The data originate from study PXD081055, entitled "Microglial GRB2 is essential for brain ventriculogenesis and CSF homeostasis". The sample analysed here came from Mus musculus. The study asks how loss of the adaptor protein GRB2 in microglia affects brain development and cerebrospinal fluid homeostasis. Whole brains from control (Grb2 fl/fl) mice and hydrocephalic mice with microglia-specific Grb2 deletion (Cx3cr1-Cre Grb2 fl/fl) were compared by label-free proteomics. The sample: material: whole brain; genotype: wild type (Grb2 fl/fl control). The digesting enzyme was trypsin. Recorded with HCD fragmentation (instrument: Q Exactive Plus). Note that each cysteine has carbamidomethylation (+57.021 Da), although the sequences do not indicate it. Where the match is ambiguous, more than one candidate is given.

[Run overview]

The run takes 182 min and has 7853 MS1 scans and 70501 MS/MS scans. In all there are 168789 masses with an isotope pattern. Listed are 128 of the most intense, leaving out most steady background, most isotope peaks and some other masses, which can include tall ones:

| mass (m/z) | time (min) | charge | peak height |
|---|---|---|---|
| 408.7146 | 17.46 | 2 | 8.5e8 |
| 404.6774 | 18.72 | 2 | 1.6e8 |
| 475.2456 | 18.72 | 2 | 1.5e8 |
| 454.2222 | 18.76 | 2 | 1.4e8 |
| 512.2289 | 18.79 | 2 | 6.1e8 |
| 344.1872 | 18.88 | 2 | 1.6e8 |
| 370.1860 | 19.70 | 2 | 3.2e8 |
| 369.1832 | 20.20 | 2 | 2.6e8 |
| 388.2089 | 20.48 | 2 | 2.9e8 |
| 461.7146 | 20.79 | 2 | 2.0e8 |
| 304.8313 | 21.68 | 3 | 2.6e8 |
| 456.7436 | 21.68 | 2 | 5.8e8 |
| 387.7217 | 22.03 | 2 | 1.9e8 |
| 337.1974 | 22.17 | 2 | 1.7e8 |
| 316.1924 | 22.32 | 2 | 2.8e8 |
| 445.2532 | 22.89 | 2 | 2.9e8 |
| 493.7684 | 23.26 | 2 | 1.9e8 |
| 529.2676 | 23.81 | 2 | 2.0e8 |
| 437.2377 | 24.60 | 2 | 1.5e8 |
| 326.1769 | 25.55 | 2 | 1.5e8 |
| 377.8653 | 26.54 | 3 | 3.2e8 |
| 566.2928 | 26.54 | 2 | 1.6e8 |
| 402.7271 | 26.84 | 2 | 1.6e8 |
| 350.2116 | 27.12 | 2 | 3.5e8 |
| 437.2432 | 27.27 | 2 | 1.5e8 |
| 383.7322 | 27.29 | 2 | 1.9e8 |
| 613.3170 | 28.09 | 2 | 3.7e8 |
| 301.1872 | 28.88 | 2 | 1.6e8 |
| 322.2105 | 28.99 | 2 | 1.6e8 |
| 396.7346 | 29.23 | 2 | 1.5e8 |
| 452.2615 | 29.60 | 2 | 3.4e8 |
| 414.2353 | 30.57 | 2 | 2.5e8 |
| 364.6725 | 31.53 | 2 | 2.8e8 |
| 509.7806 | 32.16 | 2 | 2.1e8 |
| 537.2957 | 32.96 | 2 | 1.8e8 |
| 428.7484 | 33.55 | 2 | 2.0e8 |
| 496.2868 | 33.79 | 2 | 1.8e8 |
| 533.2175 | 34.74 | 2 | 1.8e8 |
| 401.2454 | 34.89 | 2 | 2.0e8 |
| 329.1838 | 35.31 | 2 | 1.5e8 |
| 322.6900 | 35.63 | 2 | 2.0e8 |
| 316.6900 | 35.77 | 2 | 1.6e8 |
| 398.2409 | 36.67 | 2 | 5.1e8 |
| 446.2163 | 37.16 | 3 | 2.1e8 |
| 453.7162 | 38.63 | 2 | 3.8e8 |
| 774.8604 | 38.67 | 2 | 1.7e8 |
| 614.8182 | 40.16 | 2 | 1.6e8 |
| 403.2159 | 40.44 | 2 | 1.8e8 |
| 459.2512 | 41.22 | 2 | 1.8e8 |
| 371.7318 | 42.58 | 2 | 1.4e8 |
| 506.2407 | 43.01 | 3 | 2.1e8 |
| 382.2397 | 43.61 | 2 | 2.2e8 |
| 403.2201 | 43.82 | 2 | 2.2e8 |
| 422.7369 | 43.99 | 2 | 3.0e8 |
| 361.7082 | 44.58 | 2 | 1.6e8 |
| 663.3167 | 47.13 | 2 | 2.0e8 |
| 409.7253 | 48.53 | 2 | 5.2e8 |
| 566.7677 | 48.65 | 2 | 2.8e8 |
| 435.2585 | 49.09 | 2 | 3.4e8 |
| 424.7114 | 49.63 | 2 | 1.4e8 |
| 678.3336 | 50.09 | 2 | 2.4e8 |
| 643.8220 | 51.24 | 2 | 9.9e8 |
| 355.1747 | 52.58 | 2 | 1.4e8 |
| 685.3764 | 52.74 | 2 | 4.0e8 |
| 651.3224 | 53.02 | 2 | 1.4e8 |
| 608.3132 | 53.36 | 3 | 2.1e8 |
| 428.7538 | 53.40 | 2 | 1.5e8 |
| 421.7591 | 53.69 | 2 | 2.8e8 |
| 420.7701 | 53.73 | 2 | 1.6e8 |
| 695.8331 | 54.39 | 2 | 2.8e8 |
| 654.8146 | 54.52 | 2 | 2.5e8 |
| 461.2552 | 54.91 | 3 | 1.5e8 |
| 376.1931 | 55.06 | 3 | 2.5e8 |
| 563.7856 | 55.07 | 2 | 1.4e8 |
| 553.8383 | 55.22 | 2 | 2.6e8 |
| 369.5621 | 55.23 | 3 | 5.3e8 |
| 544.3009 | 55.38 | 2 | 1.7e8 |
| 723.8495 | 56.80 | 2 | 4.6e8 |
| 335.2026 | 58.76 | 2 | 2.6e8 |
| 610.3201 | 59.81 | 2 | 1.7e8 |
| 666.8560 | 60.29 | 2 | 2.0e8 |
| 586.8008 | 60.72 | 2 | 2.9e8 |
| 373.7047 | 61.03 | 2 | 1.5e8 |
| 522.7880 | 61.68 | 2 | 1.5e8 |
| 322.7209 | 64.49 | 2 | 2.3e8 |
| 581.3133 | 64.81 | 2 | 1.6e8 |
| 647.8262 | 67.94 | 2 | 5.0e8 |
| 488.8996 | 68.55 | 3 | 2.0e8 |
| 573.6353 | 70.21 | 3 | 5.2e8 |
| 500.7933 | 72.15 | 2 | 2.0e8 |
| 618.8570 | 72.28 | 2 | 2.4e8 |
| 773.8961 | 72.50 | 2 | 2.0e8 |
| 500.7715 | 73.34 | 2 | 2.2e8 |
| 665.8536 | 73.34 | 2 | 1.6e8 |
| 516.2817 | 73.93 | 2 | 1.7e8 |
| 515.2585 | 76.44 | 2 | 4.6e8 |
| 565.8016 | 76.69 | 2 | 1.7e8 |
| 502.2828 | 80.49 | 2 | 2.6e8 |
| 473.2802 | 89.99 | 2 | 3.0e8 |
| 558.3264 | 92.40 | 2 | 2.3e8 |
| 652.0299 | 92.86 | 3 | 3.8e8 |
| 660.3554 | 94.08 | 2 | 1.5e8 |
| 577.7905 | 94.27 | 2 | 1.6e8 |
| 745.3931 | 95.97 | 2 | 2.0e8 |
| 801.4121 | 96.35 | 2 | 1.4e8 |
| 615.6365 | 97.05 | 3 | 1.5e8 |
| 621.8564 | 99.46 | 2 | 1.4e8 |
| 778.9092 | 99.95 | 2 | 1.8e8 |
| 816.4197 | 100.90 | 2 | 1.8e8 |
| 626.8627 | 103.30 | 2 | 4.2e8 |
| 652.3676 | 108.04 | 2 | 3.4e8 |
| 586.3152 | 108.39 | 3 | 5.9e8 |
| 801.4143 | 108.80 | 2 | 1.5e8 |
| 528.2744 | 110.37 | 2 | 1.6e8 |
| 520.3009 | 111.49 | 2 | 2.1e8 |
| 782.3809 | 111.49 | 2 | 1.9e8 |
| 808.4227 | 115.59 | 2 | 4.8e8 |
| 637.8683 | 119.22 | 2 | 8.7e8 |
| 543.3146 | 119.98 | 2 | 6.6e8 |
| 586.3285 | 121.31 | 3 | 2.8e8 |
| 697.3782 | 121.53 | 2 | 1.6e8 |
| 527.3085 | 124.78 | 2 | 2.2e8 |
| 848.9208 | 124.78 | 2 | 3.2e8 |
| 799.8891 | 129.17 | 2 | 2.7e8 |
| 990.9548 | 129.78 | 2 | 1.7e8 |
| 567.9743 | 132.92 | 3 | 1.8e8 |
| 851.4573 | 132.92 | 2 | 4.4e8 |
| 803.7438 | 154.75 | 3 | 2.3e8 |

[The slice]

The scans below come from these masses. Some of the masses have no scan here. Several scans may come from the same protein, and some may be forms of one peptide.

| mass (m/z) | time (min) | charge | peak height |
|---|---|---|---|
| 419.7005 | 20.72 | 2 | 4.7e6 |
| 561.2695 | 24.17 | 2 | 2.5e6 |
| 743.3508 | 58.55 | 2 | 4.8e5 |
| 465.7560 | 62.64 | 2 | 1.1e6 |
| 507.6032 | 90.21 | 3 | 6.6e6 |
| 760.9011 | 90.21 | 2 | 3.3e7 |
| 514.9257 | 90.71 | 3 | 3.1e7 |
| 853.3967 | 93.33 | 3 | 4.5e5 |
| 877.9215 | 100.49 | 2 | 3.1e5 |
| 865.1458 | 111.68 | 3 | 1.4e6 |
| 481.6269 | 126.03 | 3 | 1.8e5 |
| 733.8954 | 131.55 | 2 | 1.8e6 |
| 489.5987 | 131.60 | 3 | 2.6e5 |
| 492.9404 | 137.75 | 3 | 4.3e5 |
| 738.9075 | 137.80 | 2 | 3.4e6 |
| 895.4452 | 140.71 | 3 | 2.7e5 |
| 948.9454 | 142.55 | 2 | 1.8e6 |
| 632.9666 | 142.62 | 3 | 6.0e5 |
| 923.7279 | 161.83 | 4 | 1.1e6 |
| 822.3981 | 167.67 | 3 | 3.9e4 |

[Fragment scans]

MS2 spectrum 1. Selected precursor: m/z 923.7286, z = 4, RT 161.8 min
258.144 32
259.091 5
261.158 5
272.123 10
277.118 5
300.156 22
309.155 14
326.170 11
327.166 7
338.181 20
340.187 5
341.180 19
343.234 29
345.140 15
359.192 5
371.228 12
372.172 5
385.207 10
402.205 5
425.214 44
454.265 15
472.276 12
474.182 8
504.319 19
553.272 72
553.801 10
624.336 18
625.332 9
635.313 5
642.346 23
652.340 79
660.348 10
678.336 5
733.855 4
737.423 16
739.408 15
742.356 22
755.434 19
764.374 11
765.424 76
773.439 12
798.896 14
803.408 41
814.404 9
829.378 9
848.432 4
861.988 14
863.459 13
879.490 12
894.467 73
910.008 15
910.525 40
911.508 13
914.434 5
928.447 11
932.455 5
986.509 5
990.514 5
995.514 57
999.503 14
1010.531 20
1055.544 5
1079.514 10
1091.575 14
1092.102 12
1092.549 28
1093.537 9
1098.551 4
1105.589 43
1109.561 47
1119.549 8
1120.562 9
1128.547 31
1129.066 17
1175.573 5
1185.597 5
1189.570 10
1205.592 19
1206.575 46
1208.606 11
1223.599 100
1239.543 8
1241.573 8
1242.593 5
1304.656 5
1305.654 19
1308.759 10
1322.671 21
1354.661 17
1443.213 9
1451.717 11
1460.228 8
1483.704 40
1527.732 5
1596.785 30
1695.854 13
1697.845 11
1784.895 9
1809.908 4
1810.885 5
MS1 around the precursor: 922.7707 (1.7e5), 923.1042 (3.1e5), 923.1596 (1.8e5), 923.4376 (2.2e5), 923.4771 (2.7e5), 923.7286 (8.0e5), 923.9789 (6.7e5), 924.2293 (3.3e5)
Candidates, best first:
  LSGLTSTLPDTVLSHLFSQEELVNNTELVQSYR picked at isotope +1 (confidence 0.75)
  LSGLTSTLPDTVLSHLFSQ(deam)EELVNNTELVQSYR (confidence 0.10)
Either deamidation, or the instrument picked a heavier isotope.
Peak assignments (first sequence): y2+ at 338.181 | y3+ at 425.214 | y4+ at 553.272 | y5+ at 652.340 | y6+ at 765.424 | y7+ at 894.467 | y8+ at 995.514 | y9+ at 1109.561 | y10+ at 1223.599 | y11+ at 1322.671 | b3+ at 258.144 | b4+ at 371.228 | b5+ at 472.276 | b7+ at 660.348 | b8+ at 773.439 | y5-NH3+ at 635.313 | y10-H2O+ at 1205.592 | y10-NH3+ at 1206.575 | y11-H2O+ at 1304.656 | b5-H2O+ at 454.265 | b7-H2O+ at 642.346 | b8-H2O+ at 755.434 | b19-H2O++ at 990.514 | b20-NH3++ at 1055.544 | a4+ at 343.234 | int(EE) at 259.091 | int(LF) at 261.158 | int(LPD) at 326.170 | int(SQE) at 345.140 | int(SGLT) at 359.192 | int(SQEE) at 474.182 | y11-H2O+ iso1 at 1305.654

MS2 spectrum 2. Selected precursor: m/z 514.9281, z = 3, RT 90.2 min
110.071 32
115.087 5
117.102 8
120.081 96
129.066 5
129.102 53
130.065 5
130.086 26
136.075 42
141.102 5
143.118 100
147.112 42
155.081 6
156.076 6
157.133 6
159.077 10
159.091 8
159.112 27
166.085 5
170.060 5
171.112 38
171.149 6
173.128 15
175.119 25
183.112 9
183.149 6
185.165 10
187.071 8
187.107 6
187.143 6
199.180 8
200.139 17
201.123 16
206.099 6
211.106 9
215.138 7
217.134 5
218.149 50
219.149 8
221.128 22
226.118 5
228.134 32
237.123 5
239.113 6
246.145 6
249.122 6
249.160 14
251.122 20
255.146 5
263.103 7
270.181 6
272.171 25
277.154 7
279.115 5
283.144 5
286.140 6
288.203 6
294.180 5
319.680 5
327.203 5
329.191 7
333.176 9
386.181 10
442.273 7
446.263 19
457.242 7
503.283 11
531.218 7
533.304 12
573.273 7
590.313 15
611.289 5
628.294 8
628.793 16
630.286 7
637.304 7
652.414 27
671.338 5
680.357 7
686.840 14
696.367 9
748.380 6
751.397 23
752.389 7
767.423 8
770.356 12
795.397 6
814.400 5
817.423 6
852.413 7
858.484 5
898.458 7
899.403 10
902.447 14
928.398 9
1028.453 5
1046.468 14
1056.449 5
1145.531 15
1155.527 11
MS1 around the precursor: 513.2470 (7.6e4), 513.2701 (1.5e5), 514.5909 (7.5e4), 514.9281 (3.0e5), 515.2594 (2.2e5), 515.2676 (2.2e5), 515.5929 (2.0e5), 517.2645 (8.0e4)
Candidates, best first:
  AVVQVFEGTSGIDAK and a sodium ion in place of a proton (+21.982 Da), position not fixed by the fragments (confidence 0.90)
Peak assignments: y1+ at 147.112 | y2+ at 218.149 | y3+ at 333.176 | y4+ at 446.263 | y5+ at 503.283 | y6+ at 590.313 | y8+ at 748.380 | y9+ at 899.403 | y10+ at 1046.468 | y11+ at 1145.531 | y11++ at 573.273 | y12++ at 637.304 | y13++ at 686.840 | b2+ at 171.112 | b3+ at 270.181 | b7+ at 795.397 | b8+ at 852.413 | y1-H2O+ at 129.102 | y1-NH3+ at 130.086 | y2-H2O+ at 200.139 | y2-NH3+ at 201.123 | y10-H2O+ at 1028.453 | y12-H2O++ at 628.294 | y12-NH3++ at 628.793 | a2+ at 143.118 | int(GT) at 159.077 | int(DA) at 187.071 | int(VQ) at 228.134 | int(GID) at 286.140 | int(VVQ) at 327.203 | immonium F at 120.081

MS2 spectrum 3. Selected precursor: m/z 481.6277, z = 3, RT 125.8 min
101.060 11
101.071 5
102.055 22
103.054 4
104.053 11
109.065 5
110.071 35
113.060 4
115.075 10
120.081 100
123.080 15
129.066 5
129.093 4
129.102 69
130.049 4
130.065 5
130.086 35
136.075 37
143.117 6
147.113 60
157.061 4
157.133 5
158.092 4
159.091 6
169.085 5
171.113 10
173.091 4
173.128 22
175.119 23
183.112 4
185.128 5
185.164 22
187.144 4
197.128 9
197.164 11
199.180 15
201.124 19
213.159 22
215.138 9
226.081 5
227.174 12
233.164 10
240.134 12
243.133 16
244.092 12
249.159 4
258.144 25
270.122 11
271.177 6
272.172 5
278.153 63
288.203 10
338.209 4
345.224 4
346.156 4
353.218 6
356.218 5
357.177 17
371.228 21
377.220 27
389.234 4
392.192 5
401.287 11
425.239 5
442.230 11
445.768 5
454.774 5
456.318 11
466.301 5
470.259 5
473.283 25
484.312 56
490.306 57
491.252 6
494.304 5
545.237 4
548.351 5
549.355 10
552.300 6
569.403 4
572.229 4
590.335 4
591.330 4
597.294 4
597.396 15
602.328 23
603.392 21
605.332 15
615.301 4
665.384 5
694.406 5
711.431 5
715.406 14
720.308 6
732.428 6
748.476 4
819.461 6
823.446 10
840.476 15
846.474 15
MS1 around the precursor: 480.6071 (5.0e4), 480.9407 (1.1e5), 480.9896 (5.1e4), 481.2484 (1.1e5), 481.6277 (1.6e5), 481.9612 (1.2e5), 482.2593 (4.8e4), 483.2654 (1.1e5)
Candidates, best first:
  KELIINEILVMK (confidence 0.99)
Peak assignments: y1+ at 147.113 | y2+ at 278.153 | y3+ at 377.220 | y4+ at 490.306 | y5+ at 603.392 | y6+ at 732.428 | y7+ at 846.474 | b2+ at 258.144 | b3+ at 371.228 | b4+ at 484.312 | b5+ at 597.396 | b7+ at 840.476 | y1-H2O+ at 129.102 | y1-NH3+ at 130.086 | y4-NH3+ at 473.283 | y6-NH3+ at 715.406 | b2-H2O+ at 240.134 | b3-H2O+ at 353.218 | b4-H2O+ at 466.301 | b6-NH3+ at 694.406 | b7-NH3+ at 823.446 | a4+ at 456.318 | a5+ at 569.403 | int(ELI-H2O) at 338.209 | int(ELI) at 356.218 | int(INE) at 357.177 | int(IINE) at 470.259 | immonium E at 102.055 | immonium M at 104.053

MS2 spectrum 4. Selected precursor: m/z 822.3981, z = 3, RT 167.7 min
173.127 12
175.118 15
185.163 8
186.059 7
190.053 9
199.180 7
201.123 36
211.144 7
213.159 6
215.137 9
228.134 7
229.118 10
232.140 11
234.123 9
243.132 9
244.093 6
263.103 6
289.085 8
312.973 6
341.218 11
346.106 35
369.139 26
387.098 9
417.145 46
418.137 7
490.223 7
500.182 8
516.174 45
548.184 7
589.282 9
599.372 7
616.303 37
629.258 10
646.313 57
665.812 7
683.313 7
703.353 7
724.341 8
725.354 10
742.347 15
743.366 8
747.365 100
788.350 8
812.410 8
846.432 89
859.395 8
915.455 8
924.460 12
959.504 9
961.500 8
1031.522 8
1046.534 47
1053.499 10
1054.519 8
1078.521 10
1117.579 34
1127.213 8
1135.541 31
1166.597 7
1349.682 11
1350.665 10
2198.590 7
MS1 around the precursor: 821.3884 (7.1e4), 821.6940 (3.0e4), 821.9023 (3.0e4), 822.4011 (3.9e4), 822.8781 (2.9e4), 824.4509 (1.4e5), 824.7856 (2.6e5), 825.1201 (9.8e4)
Candidates, best first:
  (ac)-MDGAMVAGDLLTLGYDALPEGASR (confidence 0.90)
Peak assignments: y1+ at 175.118 | y6+ at 616.303 | y9+ at 915.455 | y10+ at 1078.521 | y11+ at 1135.541 | y13+ at 1349.682 | y19++ at 959.504 | b2+ at 289.085 | b3+ at 346.106 | b4+ at 417.145 | b5+ at 548.184 | int(VAG) at 228.134 | int(DGA) at 244.093

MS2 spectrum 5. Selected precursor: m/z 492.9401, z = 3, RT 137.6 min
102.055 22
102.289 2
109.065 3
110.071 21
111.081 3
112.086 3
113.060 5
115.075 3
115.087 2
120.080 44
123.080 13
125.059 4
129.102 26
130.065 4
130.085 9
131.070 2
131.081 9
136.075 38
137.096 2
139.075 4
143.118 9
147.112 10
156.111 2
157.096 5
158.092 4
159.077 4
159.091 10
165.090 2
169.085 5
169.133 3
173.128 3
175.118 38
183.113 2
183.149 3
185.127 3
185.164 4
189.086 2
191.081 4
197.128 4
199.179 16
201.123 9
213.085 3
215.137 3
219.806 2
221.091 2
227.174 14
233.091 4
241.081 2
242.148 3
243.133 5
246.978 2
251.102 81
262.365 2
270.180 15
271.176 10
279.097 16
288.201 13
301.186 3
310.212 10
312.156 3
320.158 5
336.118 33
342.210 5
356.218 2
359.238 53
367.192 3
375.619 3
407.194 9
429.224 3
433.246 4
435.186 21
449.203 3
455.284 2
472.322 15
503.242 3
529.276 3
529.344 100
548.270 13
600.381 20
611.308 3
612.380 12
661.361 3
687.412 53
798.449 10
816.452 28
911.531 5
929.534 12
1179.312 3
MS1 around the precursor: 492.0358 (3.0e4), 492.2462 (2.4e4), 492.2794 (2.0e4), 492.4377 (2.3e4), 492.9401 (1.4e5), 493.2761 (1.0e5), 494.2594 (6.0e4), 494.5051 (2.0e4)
Candidates, best first:
  DYGVLLESAGIALR (confidence 0.99)
Peak assignments: y1+ at 175.118 | y2+ at 288.201 | y3+ at 359.238 | y4+ at 472.322 | y5+ at 529.344 | y6+ at 600.381 | y7+ at 687.412 | y8+ at 816.452 | y9+ at 929.534 | b2+ at 279.097 | b3+ at 336.118 | b4+ at 435.186 | b5+ at 548.270 | y1-NH3+ at 158.092 | y2-NH3+ at 271.176 | y3-NH3+ at 342.210 | y8-H2O+ at 798.449 | y9-H2O+ at 911.531 | a2+ at 251.102 | a4+ at 407.194 | int(GV-CO) at 129.102 | int(SA-CO) at 131.081 | int(GV) at 157.096 | int(SA) at 159.077 | int(IA) at 185.127 | int(LL-CO) at 199.179 | int(LE-CO) at 215.137 | int(YG) at 221.091 | int(LL) at 227.174 | int(AGI) at 242.148 | int(LE) at 243.133 | int(GVL) at 270.180 | int(YGV) at 320.158 | int(LLE) at 356.218 | int(YGVL) at 433.246 | int(VLLE) at 455.284 | immonium E at 102.055 | immonium R-NH3 at 112.086 | immonium Y at 136.075

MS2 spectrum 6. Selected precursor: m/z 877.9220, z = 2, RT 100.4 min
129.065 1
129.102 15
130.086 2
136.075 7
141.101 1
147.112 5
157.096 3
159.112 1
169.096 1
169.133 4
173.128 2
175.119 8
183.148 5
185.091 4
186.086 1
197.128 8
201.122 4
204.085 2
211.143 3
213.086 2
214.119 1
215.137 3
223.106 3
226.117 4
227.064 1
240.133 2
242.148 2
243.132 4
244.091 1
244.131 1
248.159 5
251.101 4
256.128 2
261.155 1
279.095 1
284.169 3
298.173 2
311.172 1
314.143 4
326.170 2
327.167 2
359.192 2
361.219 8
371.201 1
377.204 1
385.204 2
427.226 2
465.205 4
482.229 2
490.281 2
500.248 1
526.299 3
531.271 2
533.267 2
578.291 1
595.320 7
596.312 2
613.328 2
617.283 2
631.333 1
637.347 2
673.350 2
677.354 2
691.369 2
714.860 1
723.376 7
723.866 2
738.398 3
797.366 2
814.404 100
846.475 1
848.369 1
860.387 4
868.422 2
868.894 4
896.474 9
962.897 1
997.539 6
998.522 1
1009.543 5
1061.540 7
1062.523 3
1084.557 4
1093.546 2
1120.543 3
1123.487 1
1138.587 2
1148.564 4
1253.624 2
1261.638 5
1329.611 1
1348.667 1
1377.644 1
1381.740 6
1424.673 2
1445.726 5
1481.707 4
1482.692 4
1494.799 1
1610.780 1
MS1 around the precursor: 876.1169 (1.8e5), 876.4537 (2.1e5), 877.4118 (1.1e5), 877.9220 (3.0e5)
Candidates, best first:
  SSVGGNDELSATFLETK (confidence 0.90)
Peak assignments: y1+ at 147.112 | y2+ at 248.159 | y3+ at 377.204 | y4+ at 490.281 | y5+ at 637.347 | y6+ at 738.398 | y8+ at 896.474 | y9+ at 1009.543 | y10+ at 1138.587 | y11+ at 1253.624 | y13+ at 1424.673 | y14+ at 1481.707 | y1-H2O+ at 129.102 | y1-NH3+ at 130.086 | y3-H2O+ at 359.192 | b3-H2O+ at 256.128

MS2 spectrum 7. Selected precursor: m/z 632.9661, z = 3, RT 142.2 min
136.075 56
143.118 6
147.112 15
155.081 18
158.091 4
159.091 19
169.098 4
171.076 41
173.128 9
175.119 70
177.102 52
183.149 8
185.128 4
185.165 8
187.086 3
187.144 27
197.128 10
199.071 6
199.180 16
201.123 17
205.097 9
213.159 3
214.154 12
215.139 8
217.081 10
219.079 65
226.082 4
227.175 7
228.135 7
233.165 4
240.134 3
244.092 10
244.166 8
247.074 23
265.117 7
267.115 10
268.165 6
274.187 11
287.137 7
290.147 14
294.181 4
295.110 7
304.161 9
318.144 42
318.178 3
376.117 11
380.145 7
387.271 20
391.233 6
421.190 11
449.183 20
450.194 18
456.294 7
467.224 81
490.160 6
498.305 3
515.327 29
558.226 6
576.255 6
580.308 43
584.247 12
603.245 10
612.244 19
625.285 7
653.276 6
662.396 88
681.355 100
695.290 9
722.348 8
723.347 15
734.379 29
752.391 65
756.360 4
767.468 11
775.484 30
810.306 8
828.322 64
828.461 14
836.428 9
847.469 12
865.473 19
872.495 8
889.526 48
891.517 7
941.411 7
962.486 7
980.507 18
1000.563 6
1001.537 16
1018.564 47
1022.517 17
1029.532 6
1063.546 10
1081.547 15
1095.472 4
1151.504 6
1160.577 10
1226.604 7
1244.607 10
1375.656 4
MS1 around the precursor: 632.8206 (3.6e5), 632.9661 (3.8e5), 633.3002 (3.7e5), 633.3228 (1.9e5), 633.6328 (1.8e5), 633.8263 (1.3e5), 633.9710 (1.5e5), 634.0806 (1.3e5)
Candidates, best first:
  GFPGYMYTDLATIYER (confidence 0.99)
Peak assignments: y1+ at 175.119 | y2+ at 304.161 | y3+ at 467.224 | y4+ at 580.308 | y5+ at 681.355 | y6+ at 752.391 | y7+ at 865.473 | y8+ at 980.507 | y9+ at 1081.547 | y10+ at 1244.607 | y11+ at 1375.656 | b2+ at 205.097 | b6+ at 653.276 | y1-NH3+ at 158.091 | y2-NH3+ at 287.137 | y3-NH3+ at 450.194 | y6-H2O+ at 734.379 | y7-H2O+ at 847.469 | y8-H2O+ at 962.486 | y9-H2O+ at 1063.546 | y10-H2O+ at 1226.604 | b2-H2O+ at 187.086 | a2+ at 177.102 | int(PGY) at 318.144 | int(YTD) at 380.145 | int(PGYM) at 449.183 | int(PGYMY) at 612.244 | immonium Y at 136.075
Likely co-fragmented peptide: DMENLFQLVR/2 at m/z 632.82, with b2+ at 247.074 | y2+ at 274.187 | b3+ at 376.117 | y3+ at 387.271 | b4+ at 490.160 | y4+ at 515.327 | b5+ at 603.245 | y5+ at 662.396 | y6+ at 775.484 | y7+ at 889.526 | y8+ at 1018.564

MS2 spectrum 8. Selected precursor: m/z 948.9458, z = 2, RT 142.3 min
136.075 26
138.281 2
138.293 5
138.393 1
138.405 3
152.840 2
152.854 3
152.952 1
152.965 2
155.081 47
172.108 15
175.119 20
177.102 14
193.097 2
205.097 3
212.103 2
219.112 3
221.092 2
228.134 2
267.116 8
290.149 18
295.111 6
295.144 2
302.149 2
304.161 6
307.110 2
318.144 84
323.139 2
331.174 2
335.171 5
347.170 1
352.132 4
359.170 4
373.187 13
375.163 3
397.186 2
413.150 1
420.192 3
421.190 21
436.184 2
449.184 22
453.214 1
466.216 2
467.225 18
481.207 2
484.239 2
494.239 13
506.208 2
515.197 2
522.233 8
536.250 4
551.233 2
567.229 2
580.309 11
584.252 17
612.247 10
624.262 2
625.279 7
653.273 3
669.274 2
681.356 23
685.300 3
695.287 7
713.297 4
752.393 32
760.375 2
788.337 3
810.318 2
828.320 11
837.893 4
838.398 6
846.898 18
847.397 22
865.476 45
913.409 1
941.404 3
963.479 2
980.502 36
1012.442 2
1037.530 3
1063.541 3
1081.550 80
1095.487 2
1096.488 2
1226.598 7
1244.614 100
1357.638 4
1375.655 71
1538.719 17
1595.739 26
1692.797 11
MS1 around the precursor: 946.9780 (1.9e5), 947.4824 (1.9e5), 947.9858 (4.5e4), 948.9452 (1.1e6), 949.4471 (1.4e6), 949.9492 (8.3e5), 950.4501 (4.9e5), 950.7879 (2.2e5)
The same neutral mass as scan 7, in a different charge state and at about the same time. Shared peaks include that scan's y4+, y5+, y6+, y7+, y8+, y9+, y10+ and y11+.
Candidates, best first:
  GFPGYMYTDLATIYER (confidence 0.99)
Peak assignments: y1+ at 175.119 | y2+ at 304.161 | y3+ at 467.225 | y4+ at 580.309 | y5+ at 681.356 | y6+ at 752.393 | y7+ at 865.476 | y8+ at 980.502 | y9+ at 1081.550 | y10+ at 1244.614 | y11+ at 1375.655 | y12+ at 1538.719 | y13+ at 1595.739 | y14+ at 1692.797 | y14++ at 846.898 | b2+ at 205.097 | b3+ at 302.149 | b4+ at 359.170 | b5+ at 522.233 | b6+ at 653.273 | y8-NH3+ at 963.479 | y9-H2O+ at 1063.541 | y10-H2O+ at 1226.598 | y11-H2O+ at 1357.638 | y14-H2O++ at 837.893 | a2+ at 177.102 | a4+ at 331.174 | a5+ at 494.239 | a6+ at 625.279 | int(PG) at 155.081 | int(GY-CO) at 193.097 | int(GY) at 221.092 | int(YM-CO) at 267.116 | int(YM) at 295.111 | int(PGY) at 318.144 | int(GYM) at 352.132 | int(PGYM) at 449.184 | int(GYMY) at 515.197 | int(PGYMY) at 612.247 | int(PGYMYT) at 713.297 | immonium Y at 136.075 | y14-H2O++ iso1 at 838.398 | y14++ iso1 at 847.397

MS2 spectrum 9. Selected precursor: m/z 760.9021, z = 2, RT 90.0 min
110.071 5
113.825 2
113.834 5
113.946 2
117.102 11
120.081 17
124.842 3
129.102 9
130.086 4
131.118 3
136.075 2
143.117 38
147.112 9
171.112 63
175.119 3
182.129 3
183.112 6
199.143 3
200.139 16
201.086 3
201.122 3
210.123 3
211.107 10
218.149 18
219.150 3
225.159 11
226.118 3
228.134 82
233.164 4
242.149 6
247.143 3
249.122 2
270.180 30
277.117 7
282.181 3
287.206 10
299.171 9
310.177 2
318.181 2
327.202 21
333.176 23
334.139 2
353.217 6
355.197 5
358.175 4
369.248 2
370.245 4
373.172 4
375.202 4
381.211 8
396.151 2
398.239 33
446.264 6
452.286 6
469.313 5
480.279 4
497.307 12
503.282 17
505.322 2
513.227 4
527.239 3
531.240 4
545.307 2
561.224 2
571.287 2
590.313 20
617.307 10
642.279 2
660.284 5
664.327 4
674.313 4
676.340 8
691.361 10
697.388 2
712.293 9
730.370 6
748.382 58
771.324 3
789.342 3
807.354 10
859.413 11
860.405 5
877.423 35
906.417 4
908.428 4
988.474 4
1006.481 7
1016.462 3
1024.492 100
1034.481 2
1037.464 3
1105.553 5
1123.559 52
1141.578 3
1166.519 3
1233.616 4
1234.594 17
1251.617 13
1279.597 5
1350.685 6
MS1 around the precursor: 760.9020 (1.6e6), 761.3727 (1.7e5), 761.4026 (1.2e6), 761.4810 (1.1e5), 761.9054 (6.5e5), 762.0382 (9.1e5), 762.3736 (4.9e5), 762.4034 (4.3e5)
Compared with scan 2, the neutral mass is about 21.97 Da lighter. Recurring here: scan 2's b3+, y1+, y2+, y3+, y4+, y5+, y6+ and y8+. Shifted by that mass: scan 2's y9+ to 877.423, y10+ to 1024.492, y11+ to 1123.559.
Candidates, best first:
  AVVQVFEGTSGIDAK (confidence 0.99)
Peak assignments: y1+ at 147.112 | y2+ at 218.149 | y3+ at 333.176 | y4+ at 446.264 | y5+ at 503.282 | y6+ at 590.313 | y7+ at 691.361 | y8+ at 748.382 | y9+ at 877.423 | y10+ at 1024.492 | y11+ at 1123.559 | y12+ at 1251.617 | y13+ at 1350.685 | b2+ at 171.112 | b3+ at 270.180 | b4+ at 398.239 | b5+ at 497.307 | y1-H2O+ at 129.102 | y1-NH3+ at 130.086 | y2-H2O+ at 200.139 | y2-NH3+ at 201.122 | y8-H2O+ at 730.370 | y9-H2O+ at 859.413 | y9-NH3+ at 860.405 | y10-H2O+ at 1006.481 | y11-H2O+ at 1105.553 | y12-H2O+ at 1233.616 | y12-NH3+ at 1234.594 | y12-H2O++ at 617.307 | b4-NH3+ at 381.211 | b5-NH3+ at 480.279 | a2+ at 143.117 | a4+ at 370.245 | a5+ at 469.313 | int(VV) at 199.143 | int(VF-CO) at 219.150 | int(VQ) at 228.134 | int(VF) at 247.143 | int(FE-CO) at 249.122 | int(FE) at 277.117 | int(VVQ) at 327.202 | int(FEG) at 334.139 | int(SGID) at 373.172 | int(QVF) at 375.202 | immonium F at 120.081

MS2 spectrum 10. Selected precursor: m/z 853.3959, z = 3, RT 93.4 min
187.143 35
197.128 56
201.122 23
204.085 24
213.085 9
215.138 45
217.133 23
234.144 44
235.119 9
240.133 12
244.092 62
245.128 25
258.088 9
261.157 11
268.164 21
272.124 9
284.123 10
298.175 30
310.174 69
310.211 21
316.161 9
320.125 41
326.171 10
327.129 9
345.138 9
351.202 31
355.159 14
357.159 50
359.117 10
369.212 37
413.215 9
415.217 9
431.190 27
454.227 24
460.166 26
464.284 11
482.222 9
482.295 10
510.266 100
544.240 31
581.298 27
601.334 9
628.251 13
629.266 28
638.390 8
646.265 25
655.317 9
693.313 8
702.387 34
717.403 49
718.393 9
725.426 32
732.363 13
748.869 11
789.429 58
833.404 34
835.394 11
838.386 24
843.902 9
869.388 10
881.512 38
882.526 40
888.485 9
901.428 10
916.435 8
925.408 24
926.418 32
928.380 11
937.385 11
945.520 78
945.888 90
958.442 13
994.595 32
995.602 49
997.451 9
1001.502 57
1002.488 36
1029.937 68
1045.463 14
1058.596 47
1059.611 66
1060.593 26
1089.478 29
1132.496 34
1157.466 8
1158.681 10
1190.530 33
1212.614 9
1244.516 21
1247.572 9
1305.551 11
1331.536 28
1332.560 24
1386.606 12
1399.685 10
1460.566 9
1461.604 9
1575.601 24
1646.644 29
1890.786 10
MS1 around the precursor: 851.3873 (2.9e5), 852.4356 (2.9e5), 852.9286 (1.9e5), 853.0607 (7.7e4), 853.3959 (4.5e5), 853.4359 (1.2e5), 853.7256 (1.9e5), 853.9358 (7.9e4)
Candidates, best first:
  LTLTAPAPFADESSCQCQAPHEK (confidence 0.99)
Peak assignments: y3+ at 413.215 | y4+ at 510.266 | y5+ at 581.298 | y7+ at 869.388 | y8+ at 997.451 | y9+ at 1157.466 | y10+ at 1244.516 | y11+ at 1331.536 | y12+ at 1460.566 | y13+ at 1575.601 | y14+ at 1646.644 | y16+ at 1890.786 | y16++ at 945.888 | y18++ at 1029.937 | b2+ at 215.138 | y16-NH3++ at 937.385 | b2-H2O+ at 197.128 | b3-H2O+ at 310.211 | b5-H2O+ at 482.295 | a2+ at 187.143 | int(APA) at 240.133 | int(PFAD) at 431.190
Likely co-fragmented peptide: TDQDSVIGVSPAVM(ox)IR/2 at m/z 852.43, with b3+ at 345.138 | b4+ at 460.166 | b6+ at 646.265 | y7+ at 789.429 | y9+ at 945.520 | y10+ at 1058.596

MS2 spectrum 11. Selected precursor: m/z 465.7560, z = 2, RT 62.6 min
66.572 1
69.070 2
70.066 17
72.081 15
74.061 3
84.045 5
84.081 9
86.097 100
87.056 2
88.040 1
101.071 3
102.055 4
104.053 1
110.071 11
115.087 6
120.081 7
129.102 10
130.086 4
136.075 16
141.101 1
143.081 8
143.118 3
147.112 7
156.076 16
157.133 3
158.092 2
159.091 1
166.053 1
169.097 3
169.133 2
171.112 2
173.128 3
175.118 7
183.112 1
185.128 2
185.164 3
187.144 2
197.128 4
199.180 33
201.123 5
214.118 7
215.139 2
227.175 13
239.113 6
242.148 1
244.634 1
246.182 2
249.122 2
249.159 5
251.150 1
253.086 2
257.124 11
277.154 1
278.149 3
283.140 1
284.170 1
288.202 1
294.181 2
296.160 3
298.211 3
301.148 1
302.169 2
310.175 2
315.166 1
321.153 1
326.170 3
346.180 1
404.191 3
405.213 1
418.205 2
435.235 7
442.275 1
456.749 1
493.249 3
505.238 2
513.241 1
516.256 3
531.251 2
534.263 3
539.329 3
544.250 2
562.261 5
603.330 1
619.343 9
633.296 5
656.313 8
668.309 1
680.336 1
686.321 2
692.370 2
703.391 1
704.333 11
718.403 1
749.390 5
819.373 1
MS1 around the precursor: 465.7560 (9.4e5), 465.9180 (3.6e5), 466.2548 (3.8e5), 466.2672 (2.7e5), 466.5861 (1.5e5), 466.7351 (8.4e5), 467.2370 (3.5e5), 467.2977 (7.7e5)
Candidates, best first:
  LLAAGTFTH (confidence 0.99)
Peak assignments: y1+ at 156.076 | y2+ at 257.124 | y3+ at 404.191 | y4+ at 505.238 | y5+ at 562.261 | y6+ at 633.296 | y7+ at 704.333 | b2+ at 227.175 | b3+ at 298.211 | y2-H2O+ at 239.113 | y5-H2O+ at 544.250 | y7-H2O+ at 686.321 | a2+ at 199.180 | parent-H2O++ at 456.749 | int(AA-CO) at 115.087 | int(AA) at 143.081 | int(LA-CO) at 157.133 | int(LA) at 185.128 | int(TF) at 249.122 | int(AAGT) at 301.148 | immonium T at 74.061 | immonium L/I at 86.097 | immonium H at 110.071 | immonium F at 120.081

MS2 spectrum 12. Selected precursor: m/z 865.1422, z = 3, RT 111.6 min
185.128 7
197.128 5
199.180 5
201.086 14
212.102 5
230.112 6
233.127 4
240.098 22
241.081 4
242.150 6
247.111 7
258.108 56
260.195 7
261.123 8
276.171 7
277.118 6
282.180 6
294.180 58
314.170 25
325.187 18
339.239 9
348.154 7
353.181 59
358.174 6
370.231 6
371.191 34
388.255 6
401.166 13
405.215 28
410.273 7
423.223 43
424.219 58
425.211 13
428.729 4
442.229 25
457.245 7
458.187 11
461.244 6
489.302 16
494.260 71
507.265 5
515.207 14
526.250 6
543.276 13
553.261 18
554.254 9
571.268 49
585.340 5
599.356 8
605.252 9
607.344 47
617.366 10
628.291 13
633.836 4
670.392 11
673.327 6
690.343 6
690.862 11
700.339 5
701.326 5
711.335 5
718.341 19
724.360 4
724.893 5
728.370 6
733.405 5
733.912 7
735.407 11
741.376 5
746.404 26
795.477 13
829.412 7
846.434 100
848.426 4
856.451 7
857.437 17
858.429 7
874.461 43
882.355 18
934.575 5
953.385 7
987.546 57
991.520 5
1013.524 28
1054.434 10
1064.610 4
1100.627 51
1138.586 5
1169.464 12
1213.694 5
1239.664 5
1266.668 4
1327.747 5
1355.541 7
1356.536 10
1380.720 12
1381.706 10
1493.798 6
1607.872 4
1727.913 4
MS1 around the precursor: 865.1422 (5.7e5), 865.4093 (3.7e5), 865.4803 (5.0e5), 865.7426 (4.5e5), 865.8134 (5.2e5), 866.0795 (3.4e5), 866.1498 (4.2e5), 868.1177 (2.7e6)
Candidates, best first:
  APLKPYPVPTSDNILIQEQTQLK (confidence 0.99)
Peak assignments: y2+ at 260.195 | y3+ at 388.255 | y4+ at 489.302 | y5+ at 617.366 | y6+ at 746.404 | y7+ at 874.461 | y8+ at 987.546 | y9+ at 1100.627 | y10+ at 1213.694 | y11+ at 1327.747 | y15+ at 1727.913 | b3+ at 282.180 | b4+ at 410.273 | b6+ at 670.392 | b10+ at 1064.610 | b12+ at 1266.668 | b12++ at 633.836 | b13+ at 1380.720 | b13++ at 690.862 | b14+ at 1493.798 | y5-H2O+ at 599.356 | y7-H2O+ at 856.451 | y7-NH3+ at 857.437 | y7-H2O++ at 428.729 | b4-NH3++ at 197.128 | int(PVP) at 294.180 | int(PLK) at 339.239 | int(IQE-H2O) at 353.181 | int(PYP) at 358.174 | int(IQE) at 371.191 | int(PTSD) at 401.166 | int(PYPV) at 457.245 | int(PTSDN) at 515.207 | int(PTSDNI) at 628.291

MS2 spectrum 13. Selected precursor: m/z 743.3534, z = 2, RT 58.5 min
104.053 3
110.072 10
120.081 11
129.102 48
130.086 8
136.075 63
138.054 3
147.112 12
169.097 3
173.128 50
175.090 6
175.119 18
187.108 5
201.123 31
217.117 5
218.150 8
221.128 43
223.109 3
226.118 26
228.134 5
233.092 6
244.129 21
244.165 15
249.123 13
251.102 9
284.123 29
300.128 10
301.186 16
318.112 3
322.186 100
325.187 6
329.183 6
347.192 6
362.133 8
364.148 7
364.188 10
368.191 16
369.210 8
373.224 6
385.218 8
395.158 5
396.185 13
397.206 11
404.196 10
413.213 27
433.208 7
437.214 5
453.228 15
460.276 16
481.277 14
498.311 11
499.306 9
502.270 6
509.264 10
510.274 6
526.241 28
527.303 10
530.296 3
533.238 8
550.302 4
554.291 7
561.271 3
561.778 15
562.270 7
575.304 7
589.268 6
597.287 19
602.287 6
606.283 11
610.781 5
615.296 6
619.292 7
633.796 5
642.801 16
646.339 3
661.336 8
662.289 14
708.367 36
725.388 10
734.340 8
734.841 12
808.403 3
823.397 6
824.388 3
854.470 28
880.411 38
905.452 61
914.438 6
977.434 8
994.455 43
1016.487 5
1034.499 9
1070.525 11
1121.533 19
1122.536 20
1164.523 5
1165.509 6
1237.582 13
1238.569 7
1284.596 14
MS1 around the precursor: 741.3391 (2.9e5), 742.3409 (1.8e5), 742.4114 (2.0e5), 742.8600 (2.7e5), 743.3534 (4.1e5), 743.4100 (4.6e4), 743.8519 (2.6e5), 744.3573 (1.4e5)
Candidates, best first:
  TFDKNGDGTIDFR (confidence 0.99)
Peak assignments: y1+ at 175.119 | y2+ at 322.186 | y3+ at 437.214 | y4+ at 550.302 | y6+ at 708.367 | y7+ at 823.397 | y8+ at 880.411 | y9+ at 994.455 | y10+ at 1122.536 | y10++ at 561.778 | y11+ at 1237.582 | y11++ at 619.292 | b2+ at 249.123 | b3+ at 364.148 | b5+ at 606.283 | b11+ at 1164.523 | y9-NH3+ at 977.434 | y11-NH3++ at 610.781 | b5-NH3+ at 589.268 | a2+ at 221.128 | parent-H2O++ at 734.340 | parent-NH3++ at 734.841 | immonium F at 120.081

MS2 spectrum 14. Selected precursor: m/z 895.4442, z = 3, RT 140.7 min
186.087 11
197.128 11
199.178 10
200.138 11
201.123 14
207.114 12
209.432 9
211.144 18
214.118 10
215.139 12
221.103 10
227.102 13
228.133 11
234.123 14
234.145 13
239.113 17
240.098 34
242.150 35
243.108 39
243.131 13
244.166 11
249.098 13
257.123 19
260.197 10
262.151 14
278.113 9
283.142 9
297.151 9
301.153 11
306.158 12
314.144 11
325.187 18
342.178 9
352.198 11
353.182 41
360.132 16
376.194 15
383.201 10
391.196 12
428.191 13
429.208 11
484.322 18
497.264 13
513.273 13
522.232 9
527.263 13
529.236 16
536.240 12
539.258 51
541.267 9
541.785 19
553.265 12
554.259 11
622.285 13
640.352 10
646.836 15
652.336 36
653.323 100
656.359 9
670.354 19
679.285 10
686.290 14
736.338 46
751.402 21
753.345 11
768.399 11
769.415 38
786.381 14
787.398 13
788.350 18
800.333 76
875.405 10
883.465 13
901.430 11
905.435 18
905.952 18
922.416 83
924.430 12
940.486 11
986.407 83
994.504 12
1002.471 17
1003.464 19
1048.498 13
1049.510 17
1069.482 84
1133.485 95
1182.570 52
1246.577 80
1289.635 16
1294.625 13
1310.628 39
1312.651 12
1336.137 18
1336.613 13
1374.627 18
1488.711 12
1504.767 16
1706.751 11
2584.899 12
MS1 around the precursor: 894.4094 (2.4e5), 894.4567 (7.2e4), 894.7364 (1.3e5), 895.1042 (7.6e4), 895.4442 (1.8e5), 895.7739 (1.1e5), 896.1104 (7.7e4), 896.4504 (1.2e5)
Candidates, best first:
  QQISNVVNQANLQLFWNM(ox)YNSR picked at isotope +1 (confidence 0.95)
Peak assignments: y2+ at 262.151 | y3+ at 376.194 | y4+ at 539.258 | y5+ at 686.290 | y6+ at 800.333 | y7+ at 986.407 | y8+ at 1133.485 | y9+ at 1246.577 | y10+ at 1374.627 | b2+ at 257.123 | b6+ at 670.354 | b7+ at 769.415 | b8+ at 883.465 | y4-NH3+ at 522.232 | y6-CH4SO+ at 736.338 | y7-CH4SO+ at 922.416 | y8-CH4SO+ at 1069.482 | y9-CH4SO+ at 1182.570 | y10-CH4SO+ at 1310.628 | y17-NH3++ at 1048.498 | b2-H2O+ at 239.113 | b2-NH3+ at 240.098 | b3-H2O+ at 352.198 | b3-NH3+ at 353.182 | b5-H2O+ at 553.265 | b5-NH3+ at 554.259 | b6-H2O+ at 652.336 | b6-NH3+ at 653.323 | b7-H2O+ at 751.402 | b9-NH3+ at 994.504 | int(AN) at 186.087 | int(NL-CO) at 200.138 | int(IS) at 201.123 | int(NV) at 214.118 | int(NL) at 228.133 | int(QI) at 242.150 | int(NQ) at 243.108 | int(YN) at 278.113 | int(SNV-H2O) at 283.142 | int(SNV) at 301.153 | int(NQA) at 314.144 | int(VNQ) at 342.178 | int(NQAN) at 428.191

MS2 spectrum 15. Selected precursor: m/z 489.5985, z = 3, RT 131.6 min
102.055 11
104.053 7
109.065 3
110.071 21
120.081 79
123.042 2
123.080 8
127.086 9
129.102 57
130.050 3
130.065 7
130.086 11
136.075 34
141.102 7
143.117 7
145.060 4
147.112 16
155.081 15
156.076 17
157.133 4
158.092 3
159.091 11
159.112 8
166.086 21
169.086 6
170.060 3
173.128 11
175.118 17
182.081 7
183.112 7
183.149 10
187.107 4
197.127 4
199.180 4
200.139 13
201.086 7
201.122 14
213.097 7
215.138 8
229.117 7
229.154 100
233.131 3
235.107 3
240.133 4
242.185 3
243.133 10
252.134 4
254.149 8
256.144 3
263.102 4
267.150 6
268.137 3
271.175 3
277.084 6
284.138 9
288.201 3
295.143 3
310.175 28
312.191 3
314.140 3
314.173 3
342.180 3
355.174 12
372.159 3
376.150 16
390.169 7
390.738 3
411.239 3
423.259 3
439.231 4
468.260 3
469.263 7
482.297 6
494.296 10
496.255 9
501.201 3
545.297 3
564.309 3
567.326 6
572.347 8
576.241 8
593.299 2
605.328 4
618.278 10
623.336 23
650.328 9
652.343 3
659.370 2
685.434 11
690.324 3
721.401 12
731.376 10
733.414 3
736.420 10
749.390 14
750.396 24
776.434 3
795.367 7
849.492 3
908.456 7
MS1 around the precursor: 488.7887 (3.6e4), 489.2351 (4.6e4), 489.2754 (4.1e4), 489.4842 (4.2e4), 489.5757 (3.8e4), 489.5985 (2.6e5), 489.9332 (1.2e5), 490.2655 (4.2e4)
Candidates, best first:
  VEM(ox)LEIIEAIYK (confidence 0.99)
Peak assignments: y1+ at 147.112 | y2+ at 310.175 | y3+ at 423.259 | y4+ at 494.296 | y5+ at 623.336 | y6+ at 736.420 | b2+ at 229.117 | b3+ at 376.150 | b5+ at 618.278 | y1-H2O+ at 129.102 | y1-NH3+ at 130.086 | y5-H2O+ at 605.328 | a2+ at 201.122 | parent-CH4SO+++ at 468.260 | int(EM(ox)L-H2O) at 372.159 | int(EM(ox)L) at 390.169 | immonium E at 102.055 | immonium M at 104.053 | immonium Y at 136.075

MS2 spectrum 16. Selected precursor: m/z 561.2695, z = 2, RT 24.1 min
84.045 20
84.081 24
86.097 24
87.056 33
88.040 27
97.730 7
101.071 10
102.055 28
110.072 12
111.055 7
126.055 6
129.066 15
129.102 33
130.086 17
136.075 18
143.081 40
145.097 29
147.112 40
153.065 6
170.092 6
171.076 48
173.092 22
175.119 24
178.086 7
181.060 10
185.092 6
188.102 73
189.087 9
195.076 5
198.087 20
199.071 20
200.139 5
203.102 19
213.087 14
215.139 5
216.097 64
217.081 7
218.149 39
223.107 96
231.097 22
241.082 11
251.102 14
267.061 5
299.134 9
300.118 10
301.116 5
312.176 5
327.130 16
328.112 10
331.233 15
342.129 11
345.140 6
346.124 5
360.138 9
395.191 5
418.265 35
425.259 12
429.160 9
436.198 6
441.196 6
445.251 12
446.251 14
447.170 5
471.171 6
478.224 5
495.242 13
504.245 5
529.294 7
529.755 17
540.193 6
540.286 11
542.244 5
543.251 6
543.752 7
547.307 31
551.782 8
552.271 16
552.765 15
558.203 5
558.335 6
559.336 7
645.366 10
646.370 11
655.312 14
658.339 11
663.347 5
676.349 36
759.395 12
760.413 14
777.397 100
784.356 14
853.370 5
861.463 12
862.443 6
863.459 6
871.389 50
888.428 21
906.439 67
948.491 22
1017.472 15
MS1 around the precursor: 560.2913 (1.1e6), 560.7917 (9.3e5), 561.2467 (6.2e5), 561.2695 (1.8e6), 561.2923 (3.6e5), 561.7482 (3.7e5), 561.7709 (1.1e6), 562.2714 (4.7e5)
Candidates, best first:
  NTETEESLAK (confidence 0.99)
Peak assignments: y1+ at 147.112 | y2+ at 218.149 | y3+ at 331.233 | y4+ at 418.265 | y5+ at 547.307 | y6+ at 676.349 | y7+ at 777.397 | y8+ at 906.439 | y9++ at 504.245 | b2+ at 216.097 | b3+ at 345.140 | y1-H2O+ at 129.102 | y1-NH3+ at 130.086 | y2-H2O+ at 200.139 | y5-H2O+ at 529.294 | y6-H2O+ at 658.339 | y8-H2O+ at 888.428 | y9-H2O++ at 495.242 | b2-H2O+ at 198.087 | b2-NH3+ at 199.071 | b3-H2O+ at 327.130 | b3-NH3+ at 328.112 | b4-NH3+ at 429.160 | b5-NH3+ at 558.203 | a1+ at 87.056 | a2+ at 188.102 | int(ES-CO) at 189.087 | int(TE-CO) at 203.102 | int(TE-H2O) at 213.087 | int(ES) at 217.081 | int(TE) at 231.097 | int(ETE-H2O) at 342.129 | int(EES) at 346.124 | int(ETE) at 360.138 | int(TEES) at 447.170 | immonium E-H2O at 84.045 | immonium K-NH3 at 84.081 | immonium L/I at 86.097 | immonium E at 102.055

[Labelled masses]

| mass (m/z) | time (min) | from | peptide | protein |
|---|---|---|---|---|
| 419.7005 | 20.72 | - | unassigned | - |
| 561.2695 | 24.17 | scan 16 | NTETEESLAK | Guk1 |
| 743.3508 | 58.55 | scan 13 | TFDKNGDGTIDFR | Vsnl1 (or a close relative) |
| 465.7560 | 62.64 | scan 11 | LLAAGTFTH | Iars1 |
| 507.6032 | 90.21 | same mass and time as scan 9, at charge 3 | AVVQVFEGTSGIDAK | Atp6v1b2 |
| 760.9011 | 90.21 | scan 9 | AVVQVFEGTSGIDAK | Atp6v1b2 |
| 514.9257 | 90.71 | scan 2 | AVVQVFEGTSGIDAK + a sodium ion in place of a proton (+21.982 Da) (site open) | Atp6v1b2 |
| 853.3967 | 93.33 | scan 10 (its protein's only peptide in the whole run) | LTLTAPAPFADESSCQCQAPHEK | Pcyt1b (rests on one peptide) |
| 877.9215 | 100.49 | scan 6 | SSVGGNDELSATFLETK | Ranbp2 |
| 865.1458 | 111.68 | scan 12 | APLKPYPVPTSDNILIQEQTQLK | Iars1 |
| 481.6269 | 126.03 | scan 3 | KELIINEILVMK | Pak2 |
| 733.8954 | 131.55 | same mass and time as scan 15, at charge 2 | VEM(ox)LEIIEAIYK | Vsnl1 |
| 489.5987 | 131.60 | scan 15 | VEM(ox)LEIIEAIYK | Vsnl1 |
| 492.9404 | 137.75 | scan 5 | DYGVLLESAGIALR | Prdx3 |
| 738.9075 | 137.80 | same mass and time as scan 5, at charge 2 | DYGVLLESAGIALR | Prdx3 |
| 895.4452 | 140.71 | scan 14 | QQISNVVNQANLQLFWNM(ox)YNSR picked at isotope +1 | Ndrg4 |
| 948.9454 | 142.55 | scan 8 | GFPGYMYTDLATIYER | Atp6v1b2 (or a close relative) |
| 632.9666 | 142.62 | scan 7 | GFPGYMYTDLATIYER | Atp6v1b2 (or a close relative) |
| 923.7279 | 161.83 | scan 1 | LSGLTSTLPDTVLSHLFSQEELVNNTELVQSYR picked at isotope +1 (uncertain) | Ndrg4 |
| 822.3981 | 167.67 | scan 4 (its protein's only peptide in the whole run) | (ac)-MDGAMVAGDLLTLGYDALPEGASR | Fam98c (rests on one peptide) |

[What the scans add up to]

- Scans 1 and 14: 2 peptides of Protein NDRG4 (Ndrg4, Q8BTG7). These scans cover residues 154-208 of its 352 residues.
- Scans 2, 7, 8 and 9: 2 peptides of V-type proton ATPase subunit B, brain isoform (Atp6v1b2, P62814). These scans cover residues 94-108 and 322-337 of its 511 residues. 1 of the peptides could also come from a close relative.
- Scans 11 and 12: 2 peptides of Isoleucine--tRNA ligase, cytoplasmic (Iars1, Q8BU30). These scans cover residues 387-395 and 1039-1061 of its 1262 residues.
- Scans 13 and 15: 2 peptides of Visinin-like protein 1 (Vsnl1, P62761). These scans cover residues 71-83 and 119-130 of its 191 residues. 1 of the peptides could also come from a close relative.